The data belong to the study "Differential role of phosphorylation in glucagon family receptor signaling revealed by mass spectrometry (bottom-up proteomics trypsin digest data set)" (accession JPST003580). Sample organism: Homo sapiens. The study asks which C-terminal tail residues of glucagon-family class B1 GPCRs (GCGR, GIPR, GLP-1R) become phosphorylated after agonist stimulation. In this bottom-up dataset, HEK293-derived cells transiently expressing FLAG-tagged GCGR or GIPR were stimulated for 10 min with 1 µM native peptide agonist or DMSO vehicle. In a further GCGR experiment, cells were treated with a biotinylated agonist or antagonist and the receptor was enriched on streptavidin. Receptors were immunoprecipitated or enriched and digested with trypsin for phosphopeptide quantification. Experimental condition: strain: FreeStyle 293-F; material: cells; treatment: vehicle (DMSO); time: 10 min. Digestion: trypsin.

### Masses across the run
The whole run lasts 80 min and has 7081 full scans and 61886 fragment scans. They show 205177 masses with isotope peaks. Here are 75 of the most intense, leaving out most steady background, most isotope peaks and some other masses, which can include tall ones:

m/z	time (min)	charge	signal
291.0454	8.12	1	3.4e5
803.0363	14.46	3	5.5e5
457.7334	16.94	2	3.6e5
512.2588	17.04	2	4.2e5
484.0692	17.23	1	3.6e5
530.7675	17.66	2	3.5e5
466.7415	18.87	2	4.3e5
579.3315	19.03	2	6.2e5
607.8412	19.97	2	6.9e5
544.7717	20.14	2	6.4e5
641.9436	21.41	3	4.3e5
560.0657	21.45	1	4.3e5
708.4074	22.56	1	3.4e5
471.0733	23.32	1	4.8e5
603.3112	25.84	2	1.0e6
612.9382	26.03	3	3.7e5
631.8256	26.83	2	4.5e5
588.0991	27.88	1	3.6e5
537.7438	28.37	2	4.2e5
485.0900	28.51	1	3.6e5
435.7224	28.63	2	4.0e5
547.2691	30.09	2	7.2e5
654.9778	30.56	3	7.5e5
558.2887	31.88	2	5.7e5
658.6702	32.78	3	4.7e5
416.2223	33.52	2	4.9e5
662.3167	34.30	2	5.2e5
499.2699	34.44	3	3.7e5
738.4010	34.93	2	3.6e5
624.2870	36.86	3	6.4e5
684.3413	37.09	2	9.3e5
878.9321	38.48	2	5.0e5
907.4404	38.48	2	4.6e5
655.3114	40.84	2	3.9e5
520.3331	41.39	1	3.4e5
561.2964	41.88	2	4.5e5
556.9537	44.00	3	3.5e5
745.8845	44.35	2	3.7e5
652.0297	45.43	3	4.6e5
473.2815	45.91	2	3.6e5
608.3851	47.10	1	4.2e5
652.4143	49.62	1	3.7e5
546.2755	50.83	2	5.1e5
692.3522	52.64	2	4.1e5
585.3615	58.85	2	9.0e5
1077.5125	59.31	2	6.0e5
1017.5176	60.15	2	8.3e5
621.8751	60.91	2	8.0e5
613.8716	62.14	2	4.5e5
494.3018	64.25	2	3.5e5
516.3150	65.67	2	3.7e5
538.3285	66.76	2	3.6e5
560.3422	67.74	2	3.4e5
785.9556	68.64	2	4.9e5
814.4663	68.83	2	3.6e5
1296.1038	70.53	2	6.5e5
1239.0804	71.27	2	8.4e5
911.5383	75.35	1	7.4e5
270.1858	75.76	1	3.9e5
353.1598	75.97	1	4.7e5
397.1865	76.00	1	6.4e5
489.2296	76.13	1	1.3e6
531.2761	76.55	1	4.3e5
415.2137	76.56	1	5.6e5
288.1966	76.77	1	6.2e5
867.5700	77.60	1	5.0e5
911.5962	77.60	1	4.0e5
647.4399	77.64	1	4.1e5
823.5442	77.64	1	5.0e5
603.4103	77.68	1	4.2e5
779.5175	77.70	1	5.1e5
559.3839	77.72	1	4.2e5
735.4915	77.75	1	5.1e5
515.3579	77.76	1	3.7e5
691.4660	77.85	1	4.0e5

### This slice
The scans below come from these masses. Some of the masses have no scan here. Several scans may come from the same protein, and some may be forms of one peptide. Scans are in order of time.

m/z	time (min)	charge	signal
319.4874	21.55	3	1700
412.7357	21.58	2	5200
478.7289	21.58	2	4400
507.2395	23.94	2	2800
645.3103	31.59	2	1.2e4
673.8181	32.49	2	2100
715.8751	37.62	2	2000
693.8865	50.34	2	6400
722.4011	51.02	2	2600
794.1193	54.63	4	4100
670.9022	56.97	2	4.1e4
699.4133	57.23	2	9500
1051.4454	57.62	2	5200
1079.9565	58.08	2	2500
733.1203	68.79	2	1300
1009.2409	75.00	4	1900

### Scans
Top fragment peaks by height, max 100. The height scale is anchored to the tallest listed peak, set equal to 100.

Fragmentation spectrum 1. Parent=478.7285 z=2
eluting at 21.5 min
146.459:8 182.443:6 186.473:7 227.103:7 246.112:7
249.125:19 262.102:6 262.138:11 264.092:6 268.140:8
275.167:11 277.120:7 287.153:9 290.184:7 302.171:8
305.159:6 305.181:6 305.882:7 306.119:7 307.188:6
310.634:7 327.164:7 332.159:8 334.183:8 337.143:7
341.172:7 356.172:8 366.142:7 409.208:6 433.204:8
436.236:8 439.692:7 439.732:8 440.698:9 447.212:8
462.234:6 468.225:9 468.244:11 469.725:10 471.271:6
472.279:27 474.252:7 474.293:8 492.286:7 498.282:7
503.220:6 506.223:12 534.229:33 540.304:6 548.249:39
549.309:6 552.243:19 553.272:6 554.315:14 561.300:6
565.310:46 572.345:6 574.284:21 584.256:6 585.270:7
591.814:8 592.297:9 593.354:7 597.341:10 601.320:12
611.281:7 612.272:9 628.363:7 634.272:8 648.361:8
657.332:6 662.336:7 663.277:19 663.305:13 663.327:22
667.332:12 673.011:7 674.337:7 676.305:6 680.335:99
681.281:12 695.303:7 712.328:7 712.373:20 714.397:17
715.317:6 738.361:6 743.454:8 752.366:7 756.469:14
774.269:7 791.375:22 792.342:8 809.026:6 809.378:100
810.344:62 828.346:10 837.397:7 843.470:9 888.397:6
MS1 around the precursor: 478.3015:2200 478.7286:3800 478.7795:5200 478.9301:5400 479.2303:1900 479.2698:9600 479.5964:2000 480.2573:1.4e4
Assigned peaks: y6 = 809.378, y5 = 680.335, b6 = 810.344, y4 = 565.310, b4 = 548.249, int. DRFD = 534.229, y6-18 = 791.375, a2 = 249.125, y5-17 = 663.305, y2 = 262.138, prec-18(2+) = 469.725, b6-18 = 792.342, y5-17(2+) = 332.159, b2 = 277.120, b5 = 695.303, y5-18 = 662.336, y3 = 409.208
Likeliest peptide: FEDRFDK, probability 0.99
Protein: Transmembrane 9 superfamily member 3 (TM9SF3, Q9HD45)

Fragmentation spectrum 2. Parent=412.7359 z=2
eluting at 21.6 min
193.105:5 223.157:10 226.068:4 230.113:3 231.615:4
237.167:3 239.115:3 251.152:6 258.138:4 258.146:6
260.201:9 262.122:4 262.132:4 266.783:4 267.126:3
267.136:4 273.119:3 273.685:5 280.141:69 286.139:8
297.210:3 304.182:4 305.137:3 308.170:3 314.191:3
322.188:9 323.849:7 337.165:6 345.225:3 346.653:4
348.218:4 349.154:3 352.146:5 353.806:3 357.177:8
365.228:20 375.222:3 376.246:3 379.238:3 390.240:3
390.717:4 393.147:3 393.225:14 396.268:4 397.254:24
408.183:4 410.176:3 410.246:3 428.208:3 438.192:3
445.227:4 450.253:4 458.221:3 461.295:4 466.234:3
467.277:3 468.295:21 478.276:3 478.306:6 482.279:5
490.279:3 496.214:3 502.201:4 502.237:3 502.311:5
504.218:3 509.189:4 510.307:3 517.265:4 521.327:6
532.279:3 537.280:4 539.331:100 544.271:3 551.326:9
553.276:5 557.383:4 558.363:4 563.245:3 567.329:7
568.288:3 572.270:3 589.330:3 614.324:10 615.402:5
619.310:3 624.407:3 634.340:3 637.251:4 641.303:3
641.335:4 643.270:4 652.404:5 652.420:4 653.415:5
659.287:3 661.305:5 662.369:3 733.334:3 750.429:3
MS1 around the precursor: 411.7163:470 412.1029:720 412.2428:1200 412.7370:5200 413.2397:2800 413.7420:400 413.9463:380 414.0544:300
Assigned peaks: y5 = 539.331, int. AAH = 280.141, y3 = 397.254, y4 = 468.295, int. IAAH = 393.225, int. AHI = 322.188, y2 = 260.201, b2 = 286.139, b3 = 357.177, a2 = 258.146, y6 = 652.420, b4 = 428.208
Likeliest peptide: [Carbamidomethyl]-DIAAHIK, probability 0.80; or D[Carbamidomethyl]IAAHIK, probability 0.10
Protein: Dynein light chain 1, cytoplasmic (DYNLL1, P63167)

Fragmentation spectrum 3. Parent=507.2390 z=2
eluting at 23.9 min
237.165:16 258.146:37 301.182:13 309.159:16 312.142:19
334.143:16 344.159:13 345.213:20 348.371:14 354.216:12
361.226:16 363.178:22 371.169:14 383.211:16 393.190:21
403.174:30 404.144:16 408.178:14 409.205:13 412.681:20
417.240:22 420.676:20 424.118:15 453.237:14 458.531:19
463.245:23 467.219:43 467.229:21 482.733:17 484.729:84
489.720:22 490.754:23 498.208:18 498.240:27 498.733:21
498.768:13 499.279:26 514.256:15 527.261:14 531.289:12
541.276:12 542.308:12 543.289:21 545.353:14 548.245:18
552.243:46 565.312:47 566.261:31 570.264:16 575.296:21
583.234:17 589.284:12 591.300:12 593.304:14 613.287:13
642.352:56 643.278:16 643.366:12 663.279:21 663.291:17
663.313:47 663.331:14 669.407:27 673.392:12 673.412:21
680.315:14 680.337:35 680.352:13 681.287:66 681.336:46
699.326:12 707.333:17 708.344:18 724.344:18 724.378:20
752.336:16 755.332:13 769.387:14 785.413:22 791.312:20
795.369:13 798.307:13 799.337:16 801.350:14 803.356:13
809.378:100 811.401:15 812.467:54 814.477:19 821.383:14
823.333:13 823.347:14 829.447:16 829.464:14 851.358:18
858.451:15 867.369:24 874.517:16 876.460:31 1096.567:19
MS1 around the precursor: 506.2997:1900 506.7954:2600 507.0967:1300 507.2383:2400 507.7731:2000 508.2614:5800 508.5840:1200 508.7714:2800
Against scan 1, the neutral mass is about 57.02 Da heavier. The peaks in common include that scan's y3, y4, y5 and y6. Moved by the same mass: that scan's b2 to 334.143, b5 to 752.336, b6 to 867.369.
Assigned peaks: y6 = 809.378, y5-17 = 663.313, y4 = 565.312, y5 = 680.337, prec-18(2+) = 498.240, b6 = 867.369, prec-17(2+) = 498.733, a5 = 724.344, b5 = 752.336, b2 = 334.143, y3 = 409.205
Likeliest peptide: [Carbamidomethyl]-FEDRFDK, probability 0.80
Protein: Transmembrane 9 superfamily member 3 (TM9SF3, Q9HD45), if the peptide is right

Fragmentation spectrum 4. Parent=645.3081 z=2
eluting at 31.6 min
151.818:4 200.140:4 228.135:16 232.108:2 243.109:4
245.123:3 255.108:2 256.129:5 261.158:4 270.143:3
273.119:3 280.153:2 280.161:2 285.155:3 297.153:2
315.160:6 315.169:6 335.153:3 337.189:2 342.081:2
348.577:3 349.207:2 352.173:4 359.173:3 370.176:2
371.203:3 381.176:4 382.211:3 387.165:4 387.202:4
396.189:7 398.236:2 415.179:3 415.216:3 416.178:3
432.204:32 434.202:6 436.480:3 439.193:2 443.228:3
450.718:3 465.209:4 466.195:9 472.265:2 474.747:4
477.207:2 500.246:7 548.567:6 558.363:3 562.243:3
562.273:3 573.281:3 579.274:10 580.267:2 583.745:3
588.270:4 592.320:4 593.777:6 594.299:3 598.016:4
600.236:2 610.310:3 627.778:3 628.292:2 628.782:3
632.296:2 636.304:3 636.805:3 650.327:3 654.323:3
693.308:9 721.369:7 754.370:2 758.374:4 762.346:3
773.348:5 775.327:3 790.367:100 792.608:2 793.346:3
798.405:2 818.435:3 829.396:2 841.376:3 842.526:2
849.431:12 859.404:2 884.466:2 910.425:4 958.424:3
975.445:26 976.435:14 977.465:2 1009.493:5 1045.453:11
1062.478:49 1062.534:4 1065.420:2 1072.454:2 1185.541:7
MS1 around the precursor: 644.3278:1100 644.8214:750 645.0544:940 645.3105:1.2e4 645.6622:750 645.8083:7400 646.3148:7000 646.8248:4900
Assigned peaks: y6 = 790.367, y9 = 1062.478, y3 = 432.204, y8 = 975.445, b2 = 228.135, y9-17 = 1045.453, y4 = 579.274, y5 = 693.308, b5 = 500.246, b3 = 315.169, y6-17 = 773.348, a2 = 200.140, y8-17 = 958.424, prec-17(2+) = 636.805, int. SGQ = 273.119, b8-17 = 841.376, y4-17 = 562.243, y2 = 335.153, y3-17 = 415.179, prec-18(2+) = 636.304, int. PNF = 359.173, b6-17 = 580.267, int. SGQ-18 = 255.108, b3-18 = 297.153, int. SGQP = 370.176
Likeliest peptide: NLSGQPNFPC[Carbamidomethyl]R, probability 0.99
Protein: Transmembrane 9 superfamily member 3 (TM9SF3, Q9HD45)

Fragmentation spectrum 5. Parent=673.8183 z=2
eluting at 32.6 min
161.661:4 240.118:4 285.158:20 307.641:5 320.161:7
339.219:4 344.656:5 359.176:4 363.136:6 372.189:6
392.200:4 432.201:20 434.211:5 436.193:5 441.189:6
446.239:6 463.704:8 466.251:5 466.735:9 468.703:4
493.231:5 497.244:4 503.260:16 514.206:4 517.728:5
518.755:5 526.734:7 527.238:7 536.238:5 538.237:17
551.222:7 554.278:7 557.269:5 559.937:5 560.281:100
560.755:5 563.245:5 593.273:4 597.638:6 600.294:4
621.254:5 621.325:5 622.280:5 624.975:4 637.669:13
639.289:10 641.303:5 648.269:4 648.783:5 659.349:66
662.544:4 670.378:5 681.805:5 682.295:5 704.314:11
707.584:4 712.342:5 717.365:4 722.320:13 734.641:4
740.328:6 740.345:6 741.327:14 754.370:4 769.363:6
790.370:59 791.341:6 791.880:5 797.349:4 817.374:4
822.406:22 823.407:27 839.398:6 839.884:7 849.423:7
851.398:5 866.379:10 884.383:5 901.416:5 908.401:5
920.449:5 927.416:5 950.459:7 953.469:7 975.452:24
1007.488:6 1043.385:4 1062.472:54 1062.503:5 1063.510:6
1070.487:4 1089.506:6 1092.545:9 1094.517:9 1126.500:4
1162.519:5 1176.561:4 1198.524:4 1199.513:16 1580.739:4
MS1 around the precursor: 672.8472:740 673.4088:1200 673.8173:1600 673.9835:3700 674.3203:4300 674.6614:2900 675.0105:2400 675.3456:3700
Assigned peaks: y6 = 790.370, y9 = 1062.472, y8 = 975.452, b2 = 285.158, y3 = 432.201, b3 = 372.189, b5 = 557.269, int. PNF = 359.176
Likeliest peptide: [Carbamidomethyl]-NLSGQPNFPC[Carbamidomethyl]R, probability 0.35
Protein: Transmembrane 9 superfamily member 3 (TM9SF3, Q9HD45), if the peptide is right

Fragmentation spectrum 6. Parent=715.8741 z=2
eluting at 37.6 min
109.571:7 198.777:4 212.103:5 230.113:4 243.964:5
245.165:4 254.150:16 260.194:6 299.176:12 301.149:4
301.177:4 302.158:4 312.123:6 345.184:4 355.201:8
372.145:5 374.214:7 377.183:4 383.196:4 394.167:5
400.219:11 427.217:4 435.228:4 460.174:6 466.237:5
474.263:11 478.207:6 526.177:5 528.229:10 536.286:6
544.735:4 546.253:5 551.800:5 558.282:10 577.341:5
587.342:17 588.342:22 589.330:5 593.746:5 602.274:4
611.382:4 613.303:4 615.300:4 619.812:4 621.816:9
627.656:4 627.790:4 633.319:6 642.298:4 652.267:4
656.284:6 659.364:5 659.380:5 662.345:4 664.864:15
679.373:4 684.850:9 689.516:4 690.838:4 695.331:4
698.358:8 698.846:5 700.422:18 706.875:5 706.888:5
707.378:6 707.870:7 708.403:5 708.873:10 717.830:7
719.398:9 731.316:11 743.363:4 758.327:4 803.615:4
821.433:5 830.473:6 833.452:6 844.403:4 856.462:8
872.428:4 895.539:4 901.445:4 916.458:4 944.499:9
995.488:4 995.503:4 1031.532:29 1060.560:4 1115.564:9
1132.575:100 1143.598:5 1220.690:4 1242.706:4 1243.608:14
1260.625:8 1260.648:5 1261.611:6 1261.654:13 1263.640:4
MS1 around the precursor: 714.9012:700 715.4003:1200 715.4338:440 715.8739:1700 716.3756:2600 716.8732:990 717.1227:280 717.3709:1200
Assigned peaks: y10 = 1132.575, y9 = 1031.532, y6 = 700.422, y5 = 587.342, y11-17 = 1243.608, b2 = 299.176, y4 = 474.263, b3 = 400.219, b6 = 731.316, y10-17(2+) = 558.282, y8 = 944.499, y10-17 = 1115.564, y11-18(2+) = 621.816, y11 = 1260.625, y3-18 = 355.201, prec-18(2+) 13C = 707.378, prec-18(2+) = 706.875, b7 = 844.403, b3-17 = 383.196, b5 = 602.274
Likeliest peptide: [Carbamidomethyl]-LQTSDELLTEPK, probability 0.90
Protein: RAD50-interacting protein 1 (RINT1, Q6NUQ1)

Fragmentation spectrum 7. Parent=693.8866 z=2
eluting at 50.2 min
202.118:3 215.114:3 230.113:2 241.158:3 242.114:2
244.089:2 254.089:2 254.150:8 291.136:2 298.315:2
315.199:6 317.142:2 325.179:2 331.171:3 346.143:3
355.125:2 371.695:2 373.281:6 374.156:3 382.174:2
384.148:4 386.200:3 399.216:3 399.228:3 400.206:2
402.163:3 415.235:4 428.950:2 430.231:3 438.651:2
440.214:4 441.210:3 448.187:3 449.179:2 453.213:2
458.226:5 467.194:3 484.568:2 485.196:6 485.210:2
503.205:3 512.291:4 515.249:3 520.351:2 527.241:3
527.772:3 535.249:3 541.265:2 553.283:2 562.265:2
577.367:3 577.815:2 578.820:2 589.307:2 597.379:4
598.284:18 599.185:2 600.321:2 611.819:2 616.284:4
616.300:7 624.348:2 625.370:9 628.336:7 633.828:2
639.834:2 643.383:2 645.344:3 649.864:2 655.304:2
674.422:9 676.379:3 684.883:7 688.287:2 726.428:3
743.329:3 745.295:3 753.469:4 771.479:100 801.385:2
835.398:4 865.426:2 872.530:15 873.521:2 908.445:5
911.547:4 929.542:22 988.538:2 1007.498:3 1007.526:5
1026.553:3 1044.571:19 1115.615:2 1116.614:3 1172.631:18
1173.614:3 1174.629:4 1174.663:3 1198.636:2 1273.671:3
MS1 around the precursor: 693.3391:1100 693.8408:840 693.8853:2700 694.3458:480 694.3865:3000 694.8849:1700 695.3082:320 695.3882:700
Assigned peaks: y7 = 771.479, y9 = 929.542, y10 = 1044.571, b7-18 = 598.284, y12 = 1172.631, y8 = 872.530, int. PPGFLL = 625.370, y6 = 674.422, b3-18 = 254.150, y13-18(2+) = 628.336, prec-18(2+) = 684.883, b7 = 616.300, y3 = 373.281, b5 = 458.226, int. PPGFL = 512.291, b5-18 = 440.214, y9-18 = 911.547, int. PGFL = 415.235, a5 = 430.231, b6 = 515.249, y5 = 577.367, y10-18 = 1026.553, y13 = 1273.671, y4 = 520.351, int. TGA = 230.113, y12-18(2+) = 577.815, y11 = 1115.615
Likeliest peptide: LTGADGTPPGFLLK, probability 0.99
Protein: Mitochondrial 2-oxoglutarate/malate carrier protein (SLC25A11, Q02978)

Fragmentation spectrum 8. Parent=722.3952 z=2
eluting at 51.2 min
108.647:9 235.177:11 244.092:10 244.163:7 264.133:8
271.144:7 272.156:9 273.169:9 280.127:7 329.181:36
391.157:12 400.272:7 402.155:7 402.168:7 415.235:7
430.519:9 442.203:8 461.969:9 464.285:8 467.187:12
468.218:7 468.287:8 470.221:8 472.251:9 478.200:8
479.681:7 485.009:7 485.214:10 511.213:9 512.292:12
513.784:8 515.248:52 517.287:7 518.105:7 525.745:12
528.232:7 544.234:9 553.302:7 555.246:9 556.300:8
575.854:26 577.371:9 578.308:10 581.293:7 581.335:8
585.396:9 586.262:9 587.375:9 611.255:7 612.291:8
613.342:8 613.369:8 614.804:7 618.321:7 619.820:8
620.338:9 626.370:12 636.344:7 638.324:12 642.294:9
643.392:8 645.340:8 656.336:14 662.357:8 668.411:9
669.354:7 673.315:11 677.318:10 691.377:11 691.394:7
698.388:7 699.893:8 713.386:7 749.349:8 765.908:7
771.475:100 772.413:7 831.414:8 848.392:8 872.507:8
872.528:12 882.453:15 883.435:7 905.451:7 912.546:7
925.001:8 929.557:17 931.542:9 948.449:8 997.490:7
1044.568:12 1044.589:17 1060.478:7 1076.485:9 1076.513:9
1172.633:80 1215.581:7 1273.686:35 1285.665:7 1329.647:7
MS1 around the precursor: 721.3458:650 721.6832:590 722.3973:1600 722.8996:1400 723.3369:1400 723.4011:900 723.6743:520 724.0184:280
Against scan 7, the neutral mass is about 57.02 Da heavier. Shared peaks include scan 7's y5, y7, y8, y9, y10, y12 and y13. Shifted by that mass: that scan's b5 to 515.248, b7 to 673.315.
Assigned peaks: y7 = 771.475, y12 = 1172.633, b5 = 515.248, b3 = 329.181, y13 = 1273.686, y9 = 929.557, y8 = 872.528, y10 = 1044.568, b7 = 673.315, int. GAD = 244.092, y12-17(2+) = 578.308, b2 = 272.156, y5 = 577.371, y10-18(2+) = 513.784, prec-18(2+) = 713.386, a2 = 244.163, int. PGFL = 415.235
Likeliest peptide: [Carbamidomethyl]-LTGADGTPPGFLLK, probability 0.90
Protein: Mitochondrial 2-oxoglutarate/malate carrier protein (SLC25A11, Q02978)

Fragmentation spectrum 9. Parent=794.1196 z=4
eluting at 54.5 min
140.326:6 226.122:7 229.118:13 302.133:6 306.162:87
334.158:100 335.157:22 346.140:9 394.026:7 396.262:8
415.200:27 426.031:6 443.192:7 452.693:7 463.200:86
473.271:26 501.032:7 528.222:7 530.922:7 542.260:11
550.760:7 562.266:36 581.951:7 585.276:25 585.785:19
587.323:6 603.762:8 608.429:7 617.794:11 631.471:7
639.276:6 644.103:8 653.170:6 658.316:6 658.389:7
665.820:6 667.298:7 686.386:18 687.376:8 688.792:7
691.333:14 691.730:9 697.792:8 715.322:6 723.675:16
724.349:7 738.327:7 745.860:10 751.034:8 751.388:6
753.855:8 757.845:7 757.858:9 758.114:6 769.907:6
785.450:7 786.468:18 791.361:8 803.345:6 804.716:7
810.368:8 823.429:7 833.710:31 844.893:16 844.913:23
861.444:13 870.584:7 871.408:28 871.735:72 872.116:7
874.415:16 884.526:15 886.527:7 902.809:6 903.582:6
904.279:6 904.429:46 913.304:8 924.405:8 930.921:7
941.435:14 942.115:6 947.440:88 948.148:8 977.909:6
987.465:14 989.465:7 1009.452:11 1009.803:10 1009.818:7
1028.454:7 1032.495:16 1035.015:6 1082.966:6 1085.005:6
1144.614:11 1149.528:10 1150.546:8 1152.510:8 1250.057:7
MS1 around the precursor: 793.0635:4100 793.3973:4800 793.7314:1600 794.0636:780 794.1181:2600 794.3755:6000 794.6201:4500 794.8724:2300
Assigned peaks: b2 = 334.158, y25(3+) = 947.440, a2 = 306.162, b3 = 463.200, y23(3+) 13C = 871.735, y24(3+) = 904.429, b4 = 562.266, y22(3+) = 833.710, y23(3+) = 871.408, int. WEV = 415.200, y10(2+) = 585.276, y9 = 1032.495, y15(2+) = 844.893, y18(2+) = 987.465, int. EV = 229.118, y26(3+) = 1009.452, y13(2+) = 745.860, y10-17 = 1152.510, y22(2+) = 1250.057, y5 = 658.389
Likeliest peptide: FWEVISDEH[Carbamidomethyl]GIDPTGTYHGDSDLQLER, probability 0.20; or FWEVISDEHGID[Carbamidomethyl]PTGTYHGDSDLQLER, probability 0.10
Protein: Tubulin beta-4A chain (TUBB4A, P04350) (or a close relative), if the peptide is right

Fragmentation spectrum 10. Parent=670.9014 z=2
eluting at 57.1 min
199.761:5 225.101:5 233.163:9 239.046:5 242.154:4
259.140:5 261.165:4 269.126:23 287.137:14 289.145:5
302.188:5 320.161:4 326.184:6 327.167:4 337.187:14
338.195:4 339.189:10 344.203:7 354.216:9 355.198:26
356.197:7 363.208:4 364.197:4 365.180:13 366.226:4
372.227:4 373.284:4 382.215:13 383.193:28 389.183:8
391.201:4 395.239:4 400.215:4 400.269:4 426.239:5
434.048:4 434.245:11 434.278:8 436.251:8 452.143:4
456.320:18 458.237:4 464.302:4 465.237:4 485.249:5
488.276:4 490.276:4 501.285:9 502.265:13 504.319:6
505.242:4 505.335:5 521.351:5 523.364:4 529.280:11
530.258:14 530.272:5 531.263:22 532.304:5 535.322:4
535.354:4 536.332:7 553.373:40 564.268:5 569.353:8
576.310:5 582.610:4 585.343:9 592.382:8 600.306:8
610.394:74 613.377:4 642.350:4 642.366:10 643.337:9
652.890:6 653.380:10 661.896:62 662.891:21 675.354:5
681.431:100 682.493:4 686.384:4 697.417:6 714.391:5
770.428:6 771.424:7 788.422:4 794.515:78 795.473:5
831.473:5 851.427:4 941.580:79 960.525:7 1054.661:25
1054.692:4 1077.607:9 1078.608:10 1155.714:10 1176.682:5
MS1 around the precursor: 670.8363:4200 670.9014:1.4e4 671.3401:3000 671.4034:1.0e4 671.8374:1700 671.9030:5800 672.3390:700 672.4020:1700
Assigned peaks: y7 = 681.431, y9 = 941.580, y8 = 794.515, y6 = 610.394, prec-18(2+) = 661.896, y5 = 553.373, b4-17 = 383.193, y10 = 1054.661, b3-18 = 269.126, y4 = 456.320, b3 = 287.137, b5-17 = 530.258, b4-18 = 382.215, b5-18 = 529.280, y11 = 1155.714, b6-18 = 642.366, b11-17 = 1078.608, b11-18 = 1077.607, b6-17 = 643.337, y11-18(2+) = 569.353, b8-18 = 770.428, b12-18 = 1176.682, b7-17 = 714.391, a3 = 259.140, a4 = 372.227, b4 = 400.215, b8 = 788.422
Likeliest peptide: QGTIFLAGPPLVK, probability 0.99
Protein: Methylcrotonoyl-CoA carboxylase beta chain, mitochondrial (MCCC2, Q9HCC0)

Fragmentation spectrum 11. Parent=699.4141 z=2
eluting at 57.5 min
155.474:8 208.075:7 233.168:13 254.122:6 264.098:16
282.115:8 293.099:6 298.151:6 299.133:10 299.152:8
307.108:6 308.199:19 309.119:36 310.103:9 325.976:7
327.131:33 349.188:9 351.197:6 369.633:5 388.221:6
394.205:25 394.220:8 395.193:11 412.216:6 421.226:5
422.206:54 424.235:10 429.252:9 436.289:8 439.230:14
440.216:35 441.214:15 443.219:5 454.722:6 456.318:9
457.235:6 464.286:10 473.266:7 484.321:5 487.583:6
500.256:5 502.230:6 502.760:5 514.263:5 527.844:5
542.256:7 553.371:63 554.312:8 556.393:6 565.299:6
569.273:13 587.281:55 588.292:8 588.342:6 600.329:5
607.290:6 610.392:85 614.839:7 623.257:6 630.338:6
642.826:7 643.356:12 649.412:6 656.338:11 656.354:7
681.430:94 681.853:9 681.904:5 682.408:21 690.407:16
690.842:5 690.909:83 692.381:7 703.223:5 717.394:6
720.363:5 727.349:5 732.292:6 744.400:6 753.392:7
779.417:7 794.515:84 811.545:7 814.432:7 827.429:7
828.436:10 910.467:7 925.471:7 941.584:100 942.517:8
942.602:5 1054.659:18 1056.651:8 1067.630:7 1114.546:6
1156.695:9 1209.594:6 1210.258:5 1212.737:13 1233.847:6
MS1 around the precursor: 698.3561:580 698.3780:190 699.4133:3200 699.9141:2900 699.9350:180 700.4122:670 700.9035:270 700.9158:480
Assigned peaks: y9 = 941.584, y7 = 681.430, y6 = 610.392, y8 = 794.515, y5 = 553.371, b5-17 = 587.281, b4-17 = 440.216, b3-17 = 327.131, int. PPL = 308.199, y10 = 1054.659, prec-18(2+) = 690.407, b4-18 = 439.230, y12 = 1212.737, y4 = 456.318, b9-17 = 925.471, b6 = 717.394
Likeliest peptide: [Carbamidomethyl]-QGTIFLAGPPLVK, probability 0.50
Protein: Methylcrotonoyl-CoA carboxylase beta chain, mitochondrial (MCCC2, Q9HCC0), if the peptide is right

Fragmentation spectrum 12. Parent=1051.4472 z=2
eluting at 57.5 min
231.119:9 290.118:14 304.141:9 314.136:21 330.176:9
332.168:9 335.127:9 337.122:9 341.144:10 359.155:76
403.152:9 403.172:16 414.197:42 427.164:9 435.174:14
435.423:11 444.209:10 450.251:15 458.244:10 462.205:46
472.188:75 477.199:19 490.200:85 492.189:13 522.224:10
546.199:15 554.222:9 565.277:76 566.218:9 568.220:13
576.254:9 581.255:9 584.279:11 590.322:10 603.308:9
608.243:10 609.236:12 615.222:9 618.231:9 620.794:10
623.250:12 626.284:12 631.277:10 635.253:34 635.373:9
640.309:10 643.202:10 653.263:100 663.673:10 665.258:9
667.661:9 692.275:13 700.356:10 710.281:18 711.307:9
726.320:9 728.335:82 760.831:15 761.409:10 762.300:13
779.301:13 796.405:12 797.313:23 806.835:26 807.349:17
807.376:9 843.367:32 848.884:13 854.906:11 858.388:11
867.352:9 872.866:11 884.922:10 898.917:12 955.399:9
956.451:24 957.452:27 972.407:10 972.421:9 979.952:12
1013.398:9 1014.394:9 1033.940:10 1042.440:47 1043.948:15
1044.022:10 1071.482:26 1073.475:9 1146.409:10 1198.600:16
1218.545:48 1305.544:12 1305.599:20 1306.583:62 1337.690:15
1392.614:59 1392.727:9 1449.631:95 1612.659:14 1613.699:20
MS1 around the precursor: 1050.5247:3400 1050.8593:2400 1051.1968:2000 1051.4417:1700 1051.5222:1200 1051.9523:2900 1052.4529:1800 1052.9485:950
Assigned peaks: b6 = 653.263, y12 = 1449.631, b5 = 490.200, y5 = 728.335, y4 = 565.277, b4 = 359.155, b5-18 = 472.188, y11 = 1392.614, y9 = 1218.545, prec-18(2+) = 1042.440, a5 = 462.205, b6-18 = 635.253, y6 = 843.367, y7 13C = 957.452, y13(2+) = 806.835, y8 = 1071.482, y7 = 956.451, b8 = 797.313, y10 = 1305.599, b7 = 710.281, y3 = 450.251, b7-18 = 692.275, b8-18 = 779.301, b4-18 = 341.144, y16(2+) = 972.407, y5-17 = 711.307, b10-18 = 1013.398, b10-18 13C = 1014.394
Likeliest peptide: SAAEMYGSSFDLDYDFQR, probability 0.99
Protein: a variant or close relative of Heterogeneous nuclear ribonucleoproteins C1/C2 (HNRNPC, P07910)

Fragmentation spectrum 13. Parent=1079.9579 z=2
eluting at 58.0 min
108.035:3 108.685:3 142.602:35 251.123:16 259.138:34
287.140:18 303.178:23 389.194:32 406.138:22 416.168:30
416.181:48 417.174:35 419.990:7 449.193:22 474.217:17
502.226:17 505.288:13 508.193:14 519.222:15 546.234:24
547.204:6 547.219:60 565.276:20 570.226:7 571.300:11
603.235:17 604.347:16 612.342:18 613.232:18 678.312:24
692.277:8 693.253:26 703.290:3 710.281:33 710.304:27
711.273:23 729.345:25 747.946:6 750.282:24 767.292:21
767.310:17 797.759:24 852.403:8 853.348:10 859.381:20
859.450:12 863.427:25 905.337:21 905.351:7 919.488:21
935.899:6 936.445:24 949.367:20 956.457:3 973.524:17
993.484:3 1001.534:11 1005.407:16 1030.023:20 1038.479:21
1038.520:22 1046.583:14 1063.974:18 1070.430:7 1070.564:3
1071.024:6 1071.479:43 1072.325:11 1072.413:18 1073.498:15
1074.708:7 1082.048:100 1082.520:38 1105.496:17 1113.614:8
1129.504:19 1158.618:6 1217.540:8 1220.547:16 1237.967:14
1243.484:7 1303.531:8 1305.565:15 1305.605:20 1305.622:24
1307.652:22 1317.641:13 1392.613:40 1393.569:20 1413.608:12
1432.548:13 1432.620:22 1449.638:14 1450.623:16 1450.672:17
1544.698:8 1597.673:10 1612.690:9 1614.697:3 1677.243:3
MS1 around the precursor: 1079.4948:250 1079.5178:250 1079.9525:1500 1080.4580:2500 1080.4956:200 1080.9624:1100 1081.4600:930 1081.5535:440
Relative to scan 12, the neutral mass is about 57.02 Da heavier. Recurring here: that scan's y4, y7, y8, y11 and y12. Shifted by that mass: that scan's b4 to 416.181, b5 to 547.219, b6 to 710.281, b7 to 767.310.
Assigned peaks: b5 = 547.219, b4 = 416.181, y8 = 1071.479, y11 = 1392.613, a3 = 259.138, b6 = 710.281, y2 = 303.178, y12-17 = 1432.620, y4 = 565.276, b3 = 287.140, b7 = 767.310, a5 = 519.222, y10 = 1305.565, y12 = 1449.638, y13 = 1612.690, b6-18 = 692.277, b10-18 = 1070.430, y7 = 956.457
Likeliest peptide: [Carbamidomethyl]-SAAEMYGSSFDLDYDFQR, probability 0.75
Protein: a variant or close relative of Heterogeneous nuclear ribonucleoproteins C1/C2 (HNRNPC, P07910), if the peptide is right

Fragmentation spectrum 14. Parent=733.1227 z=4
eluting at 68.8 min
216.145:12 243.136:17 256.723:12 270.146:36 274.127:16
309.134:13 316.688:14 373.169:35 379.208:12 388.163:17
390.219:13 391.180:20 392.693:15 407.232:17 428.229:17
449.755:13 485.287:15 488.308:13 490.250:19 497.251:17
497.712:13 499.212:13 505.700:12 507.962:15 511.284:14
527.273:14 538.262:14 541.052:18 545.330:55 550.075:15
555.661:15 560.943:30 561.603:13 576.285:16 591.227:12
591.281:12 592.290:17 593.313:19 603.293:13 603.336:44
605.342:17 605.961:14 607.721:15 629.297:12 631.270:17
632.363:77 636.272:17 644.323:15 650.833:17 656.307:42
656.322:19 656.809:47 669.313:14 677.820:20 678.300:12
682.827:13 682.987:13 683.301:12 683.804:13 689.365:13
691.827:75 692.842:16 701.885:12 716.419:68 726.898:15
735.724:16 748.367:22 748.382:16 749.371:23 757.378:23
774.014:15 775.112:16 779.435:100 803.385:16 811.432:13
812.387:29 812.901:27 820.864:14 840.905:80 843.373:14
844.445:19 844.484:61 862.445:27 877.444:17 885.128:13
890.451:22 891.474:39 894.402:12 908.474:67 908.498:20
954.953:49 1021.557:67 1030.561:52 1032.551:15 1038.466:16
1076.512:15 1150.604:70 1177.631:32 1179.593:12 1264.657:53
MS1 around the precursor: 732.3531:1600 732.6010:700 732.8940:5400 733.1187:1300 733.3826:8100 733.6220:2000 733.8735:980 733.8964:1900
Assigned peaks: y7 = 779.435, b15(2+) = 840.905, y6 = 632.363, b12(2+) = 691.827, y10 = 1150.604, y9 = 1021.557, y8 = 908.474, y5 = 545.330, b17(2+) = 954.953, b11(2+) 13C = 656.809, b11(2+) = 656.307, b3-18 = 270.146, b15(3+) = 560.943, b14(2+) = 812.387, b13(2+) = 748.367, b16(2+) = 890.451, int. SHY = 388.163, b14-18(2+) = 803.385, y9(2+) = 511.284, y6(2+) = 316.688, int. H[Carbamidomethyl]ETL = 538.262, y7(2+) = 390.219, b12-18(2+) = 682.827, y4 = 488.308
Likeliest peptide: SISHYH[Carbamidomethyl]ETLGEALQGVELEFSGLDIK, probability 0.15; or SISH[Carbamidomethyl]YHETLGEALQGVELEFSGLDIK, probability 0.15
Protein: Transmembrane 9 superfamily member 3 (TM9SF3, Q9HD45), if the peptide is right

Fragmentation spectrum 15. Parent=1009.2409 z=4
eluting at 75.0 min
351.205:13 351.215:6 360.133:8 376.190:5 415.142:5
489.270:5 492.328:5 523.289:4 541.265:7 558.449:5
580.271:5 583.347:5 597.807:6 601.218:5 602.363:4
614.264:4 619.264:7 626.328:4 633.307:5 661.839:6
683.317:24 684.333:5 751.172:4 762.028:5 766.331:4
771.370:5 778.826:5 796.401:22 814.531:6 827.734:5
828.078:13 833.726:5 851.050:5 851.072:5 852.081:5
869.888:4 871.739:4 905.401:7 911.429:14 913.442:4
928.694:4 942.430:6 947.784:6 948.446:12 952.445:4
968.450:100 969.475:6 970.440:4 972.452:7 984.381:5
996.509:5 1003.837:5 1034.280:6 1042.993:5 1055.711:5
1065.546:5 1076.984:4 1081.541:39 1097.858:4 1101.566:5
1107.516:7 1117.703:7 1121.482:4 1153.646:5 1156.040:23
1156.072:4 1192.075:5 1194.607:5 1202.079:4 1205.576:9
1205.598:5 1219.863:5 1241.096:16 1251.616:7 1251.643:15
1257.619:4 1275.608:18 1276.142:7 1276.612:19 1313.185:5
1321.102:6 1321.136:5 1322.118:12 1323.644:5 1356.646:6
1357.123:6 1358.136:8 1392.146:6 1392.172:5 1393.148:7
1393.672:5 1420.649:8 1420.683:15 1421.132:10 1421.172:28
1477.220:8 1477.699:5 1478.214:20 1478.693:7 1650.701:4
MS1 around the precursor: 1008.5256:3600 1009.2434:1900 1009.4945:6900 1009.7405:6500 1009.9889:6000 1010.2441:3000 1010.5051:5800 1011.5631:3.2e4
Assigned peaks: y9 = 968.450, y10 = 1081.541, y6 = 683.317, b21(2+) = 1156.040, y7 = 796.401, b23(2+) = 1241.096, y12 = 1251.643, y8 = 911.429, y3 = 351.205, b22(2+) = 1205.576, b28(2+) = 1477.220, b27(2+) = 1420.649, int. C[Carbamidomethyl]AAG = 360.133, y10(2+) = 541.265, y13(2+) = 661.839, b24(2+) = 1321.102, b25(2+) = 1356.646, b26(2+) = 1392.146, y11(2+) = 597.807, y11 = 1194.607, b3 = 376.190, b23(3+) = 827.734, b4 = 489.270, y5 = 523.289, y12(2+) = 626.328, b5 = 602.363
Likeliest peptide: VEFILSFIDHIAGDEDHTDGVVAC[Carbamidomethyl]AAGLIGDLC[Carbamidomethyl]TAFGK, probability 0.90
Protein: Importin subunit beta-1 (KPNB1, Q14974)

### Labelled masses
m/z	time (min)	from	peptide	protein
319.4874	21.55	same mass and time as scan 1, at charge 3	FEDRFDK	TM9SF3
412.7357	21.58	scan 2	[Carbamidomethyl]-DIAAHIK (site uncertain)	DYNLL1
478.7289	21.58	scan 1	FEDRFDK	TM9SF3
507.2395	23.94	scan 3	[Carbamidomethyl]-FEDRFDK (uncertain)	TM9SF3, if the peptide is right
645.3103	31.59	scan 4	NLSGQPNFPC[Carbamidomethyl]R	TM9SF3
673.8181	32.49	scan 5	[Carbamidomethyl]-NLSGQPNFPC[Carbamidomethyl]R (only a guess)	TM9SF3, if the peptide is right
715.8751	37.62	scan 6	[Carbamidomethyl]-LQTSDELLTEPK	RINT1
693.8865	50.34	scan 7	LTGADGTPPGFLLK	SLC25A11
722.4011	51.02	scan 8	[Carbamidomethyl]-LTGADGTPPGFLLK	SLC25A11
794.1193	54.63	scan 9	FWEVISDEH[Carbamidomethyl]GIDPTGTYHGDSDLQLER (only a guess)	TUBB4A (or a close relative), if the peptide is right
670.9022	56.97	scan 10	QGTIFLAGPPLVK	MCCC2
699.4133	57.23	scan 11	[Carbamidomethyl]-QGTIFLAGPPLVK (only a guess)	MCCC2, if the peptide is right
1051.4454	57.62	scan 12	SAAEMYGSSFDLDYDFQR	a variant or close relative of HNRNPC
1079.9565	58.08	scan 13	[Carbamidomethyl]-SAAEMYGSSFDLDYDFQR (uncertain)	a variant or close relative of HNRNPC, if the peptide is right
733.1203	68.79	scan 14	SISHYH[Carbamidomethyl]ETLGEALQGVELEFSGLDIK (only a guess)	TM9SF3, if the peptide is right
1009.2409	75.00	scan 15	VEFILSFIDHIAGDEDHTDGVVAC[Carbamidomethyl]AAGLIGDLC[Carbamidomethyl]TAFGK	KPNB1

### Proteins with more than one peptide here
- Scans 1 and 4: 2 peptides of Transmembrane 9 superfamily member 3 (TM9SF3, Q9HD45). These scans cover residues 204-210 and 419-429 of its 589 residues. Scans 3, 5 and 14 may belong here too.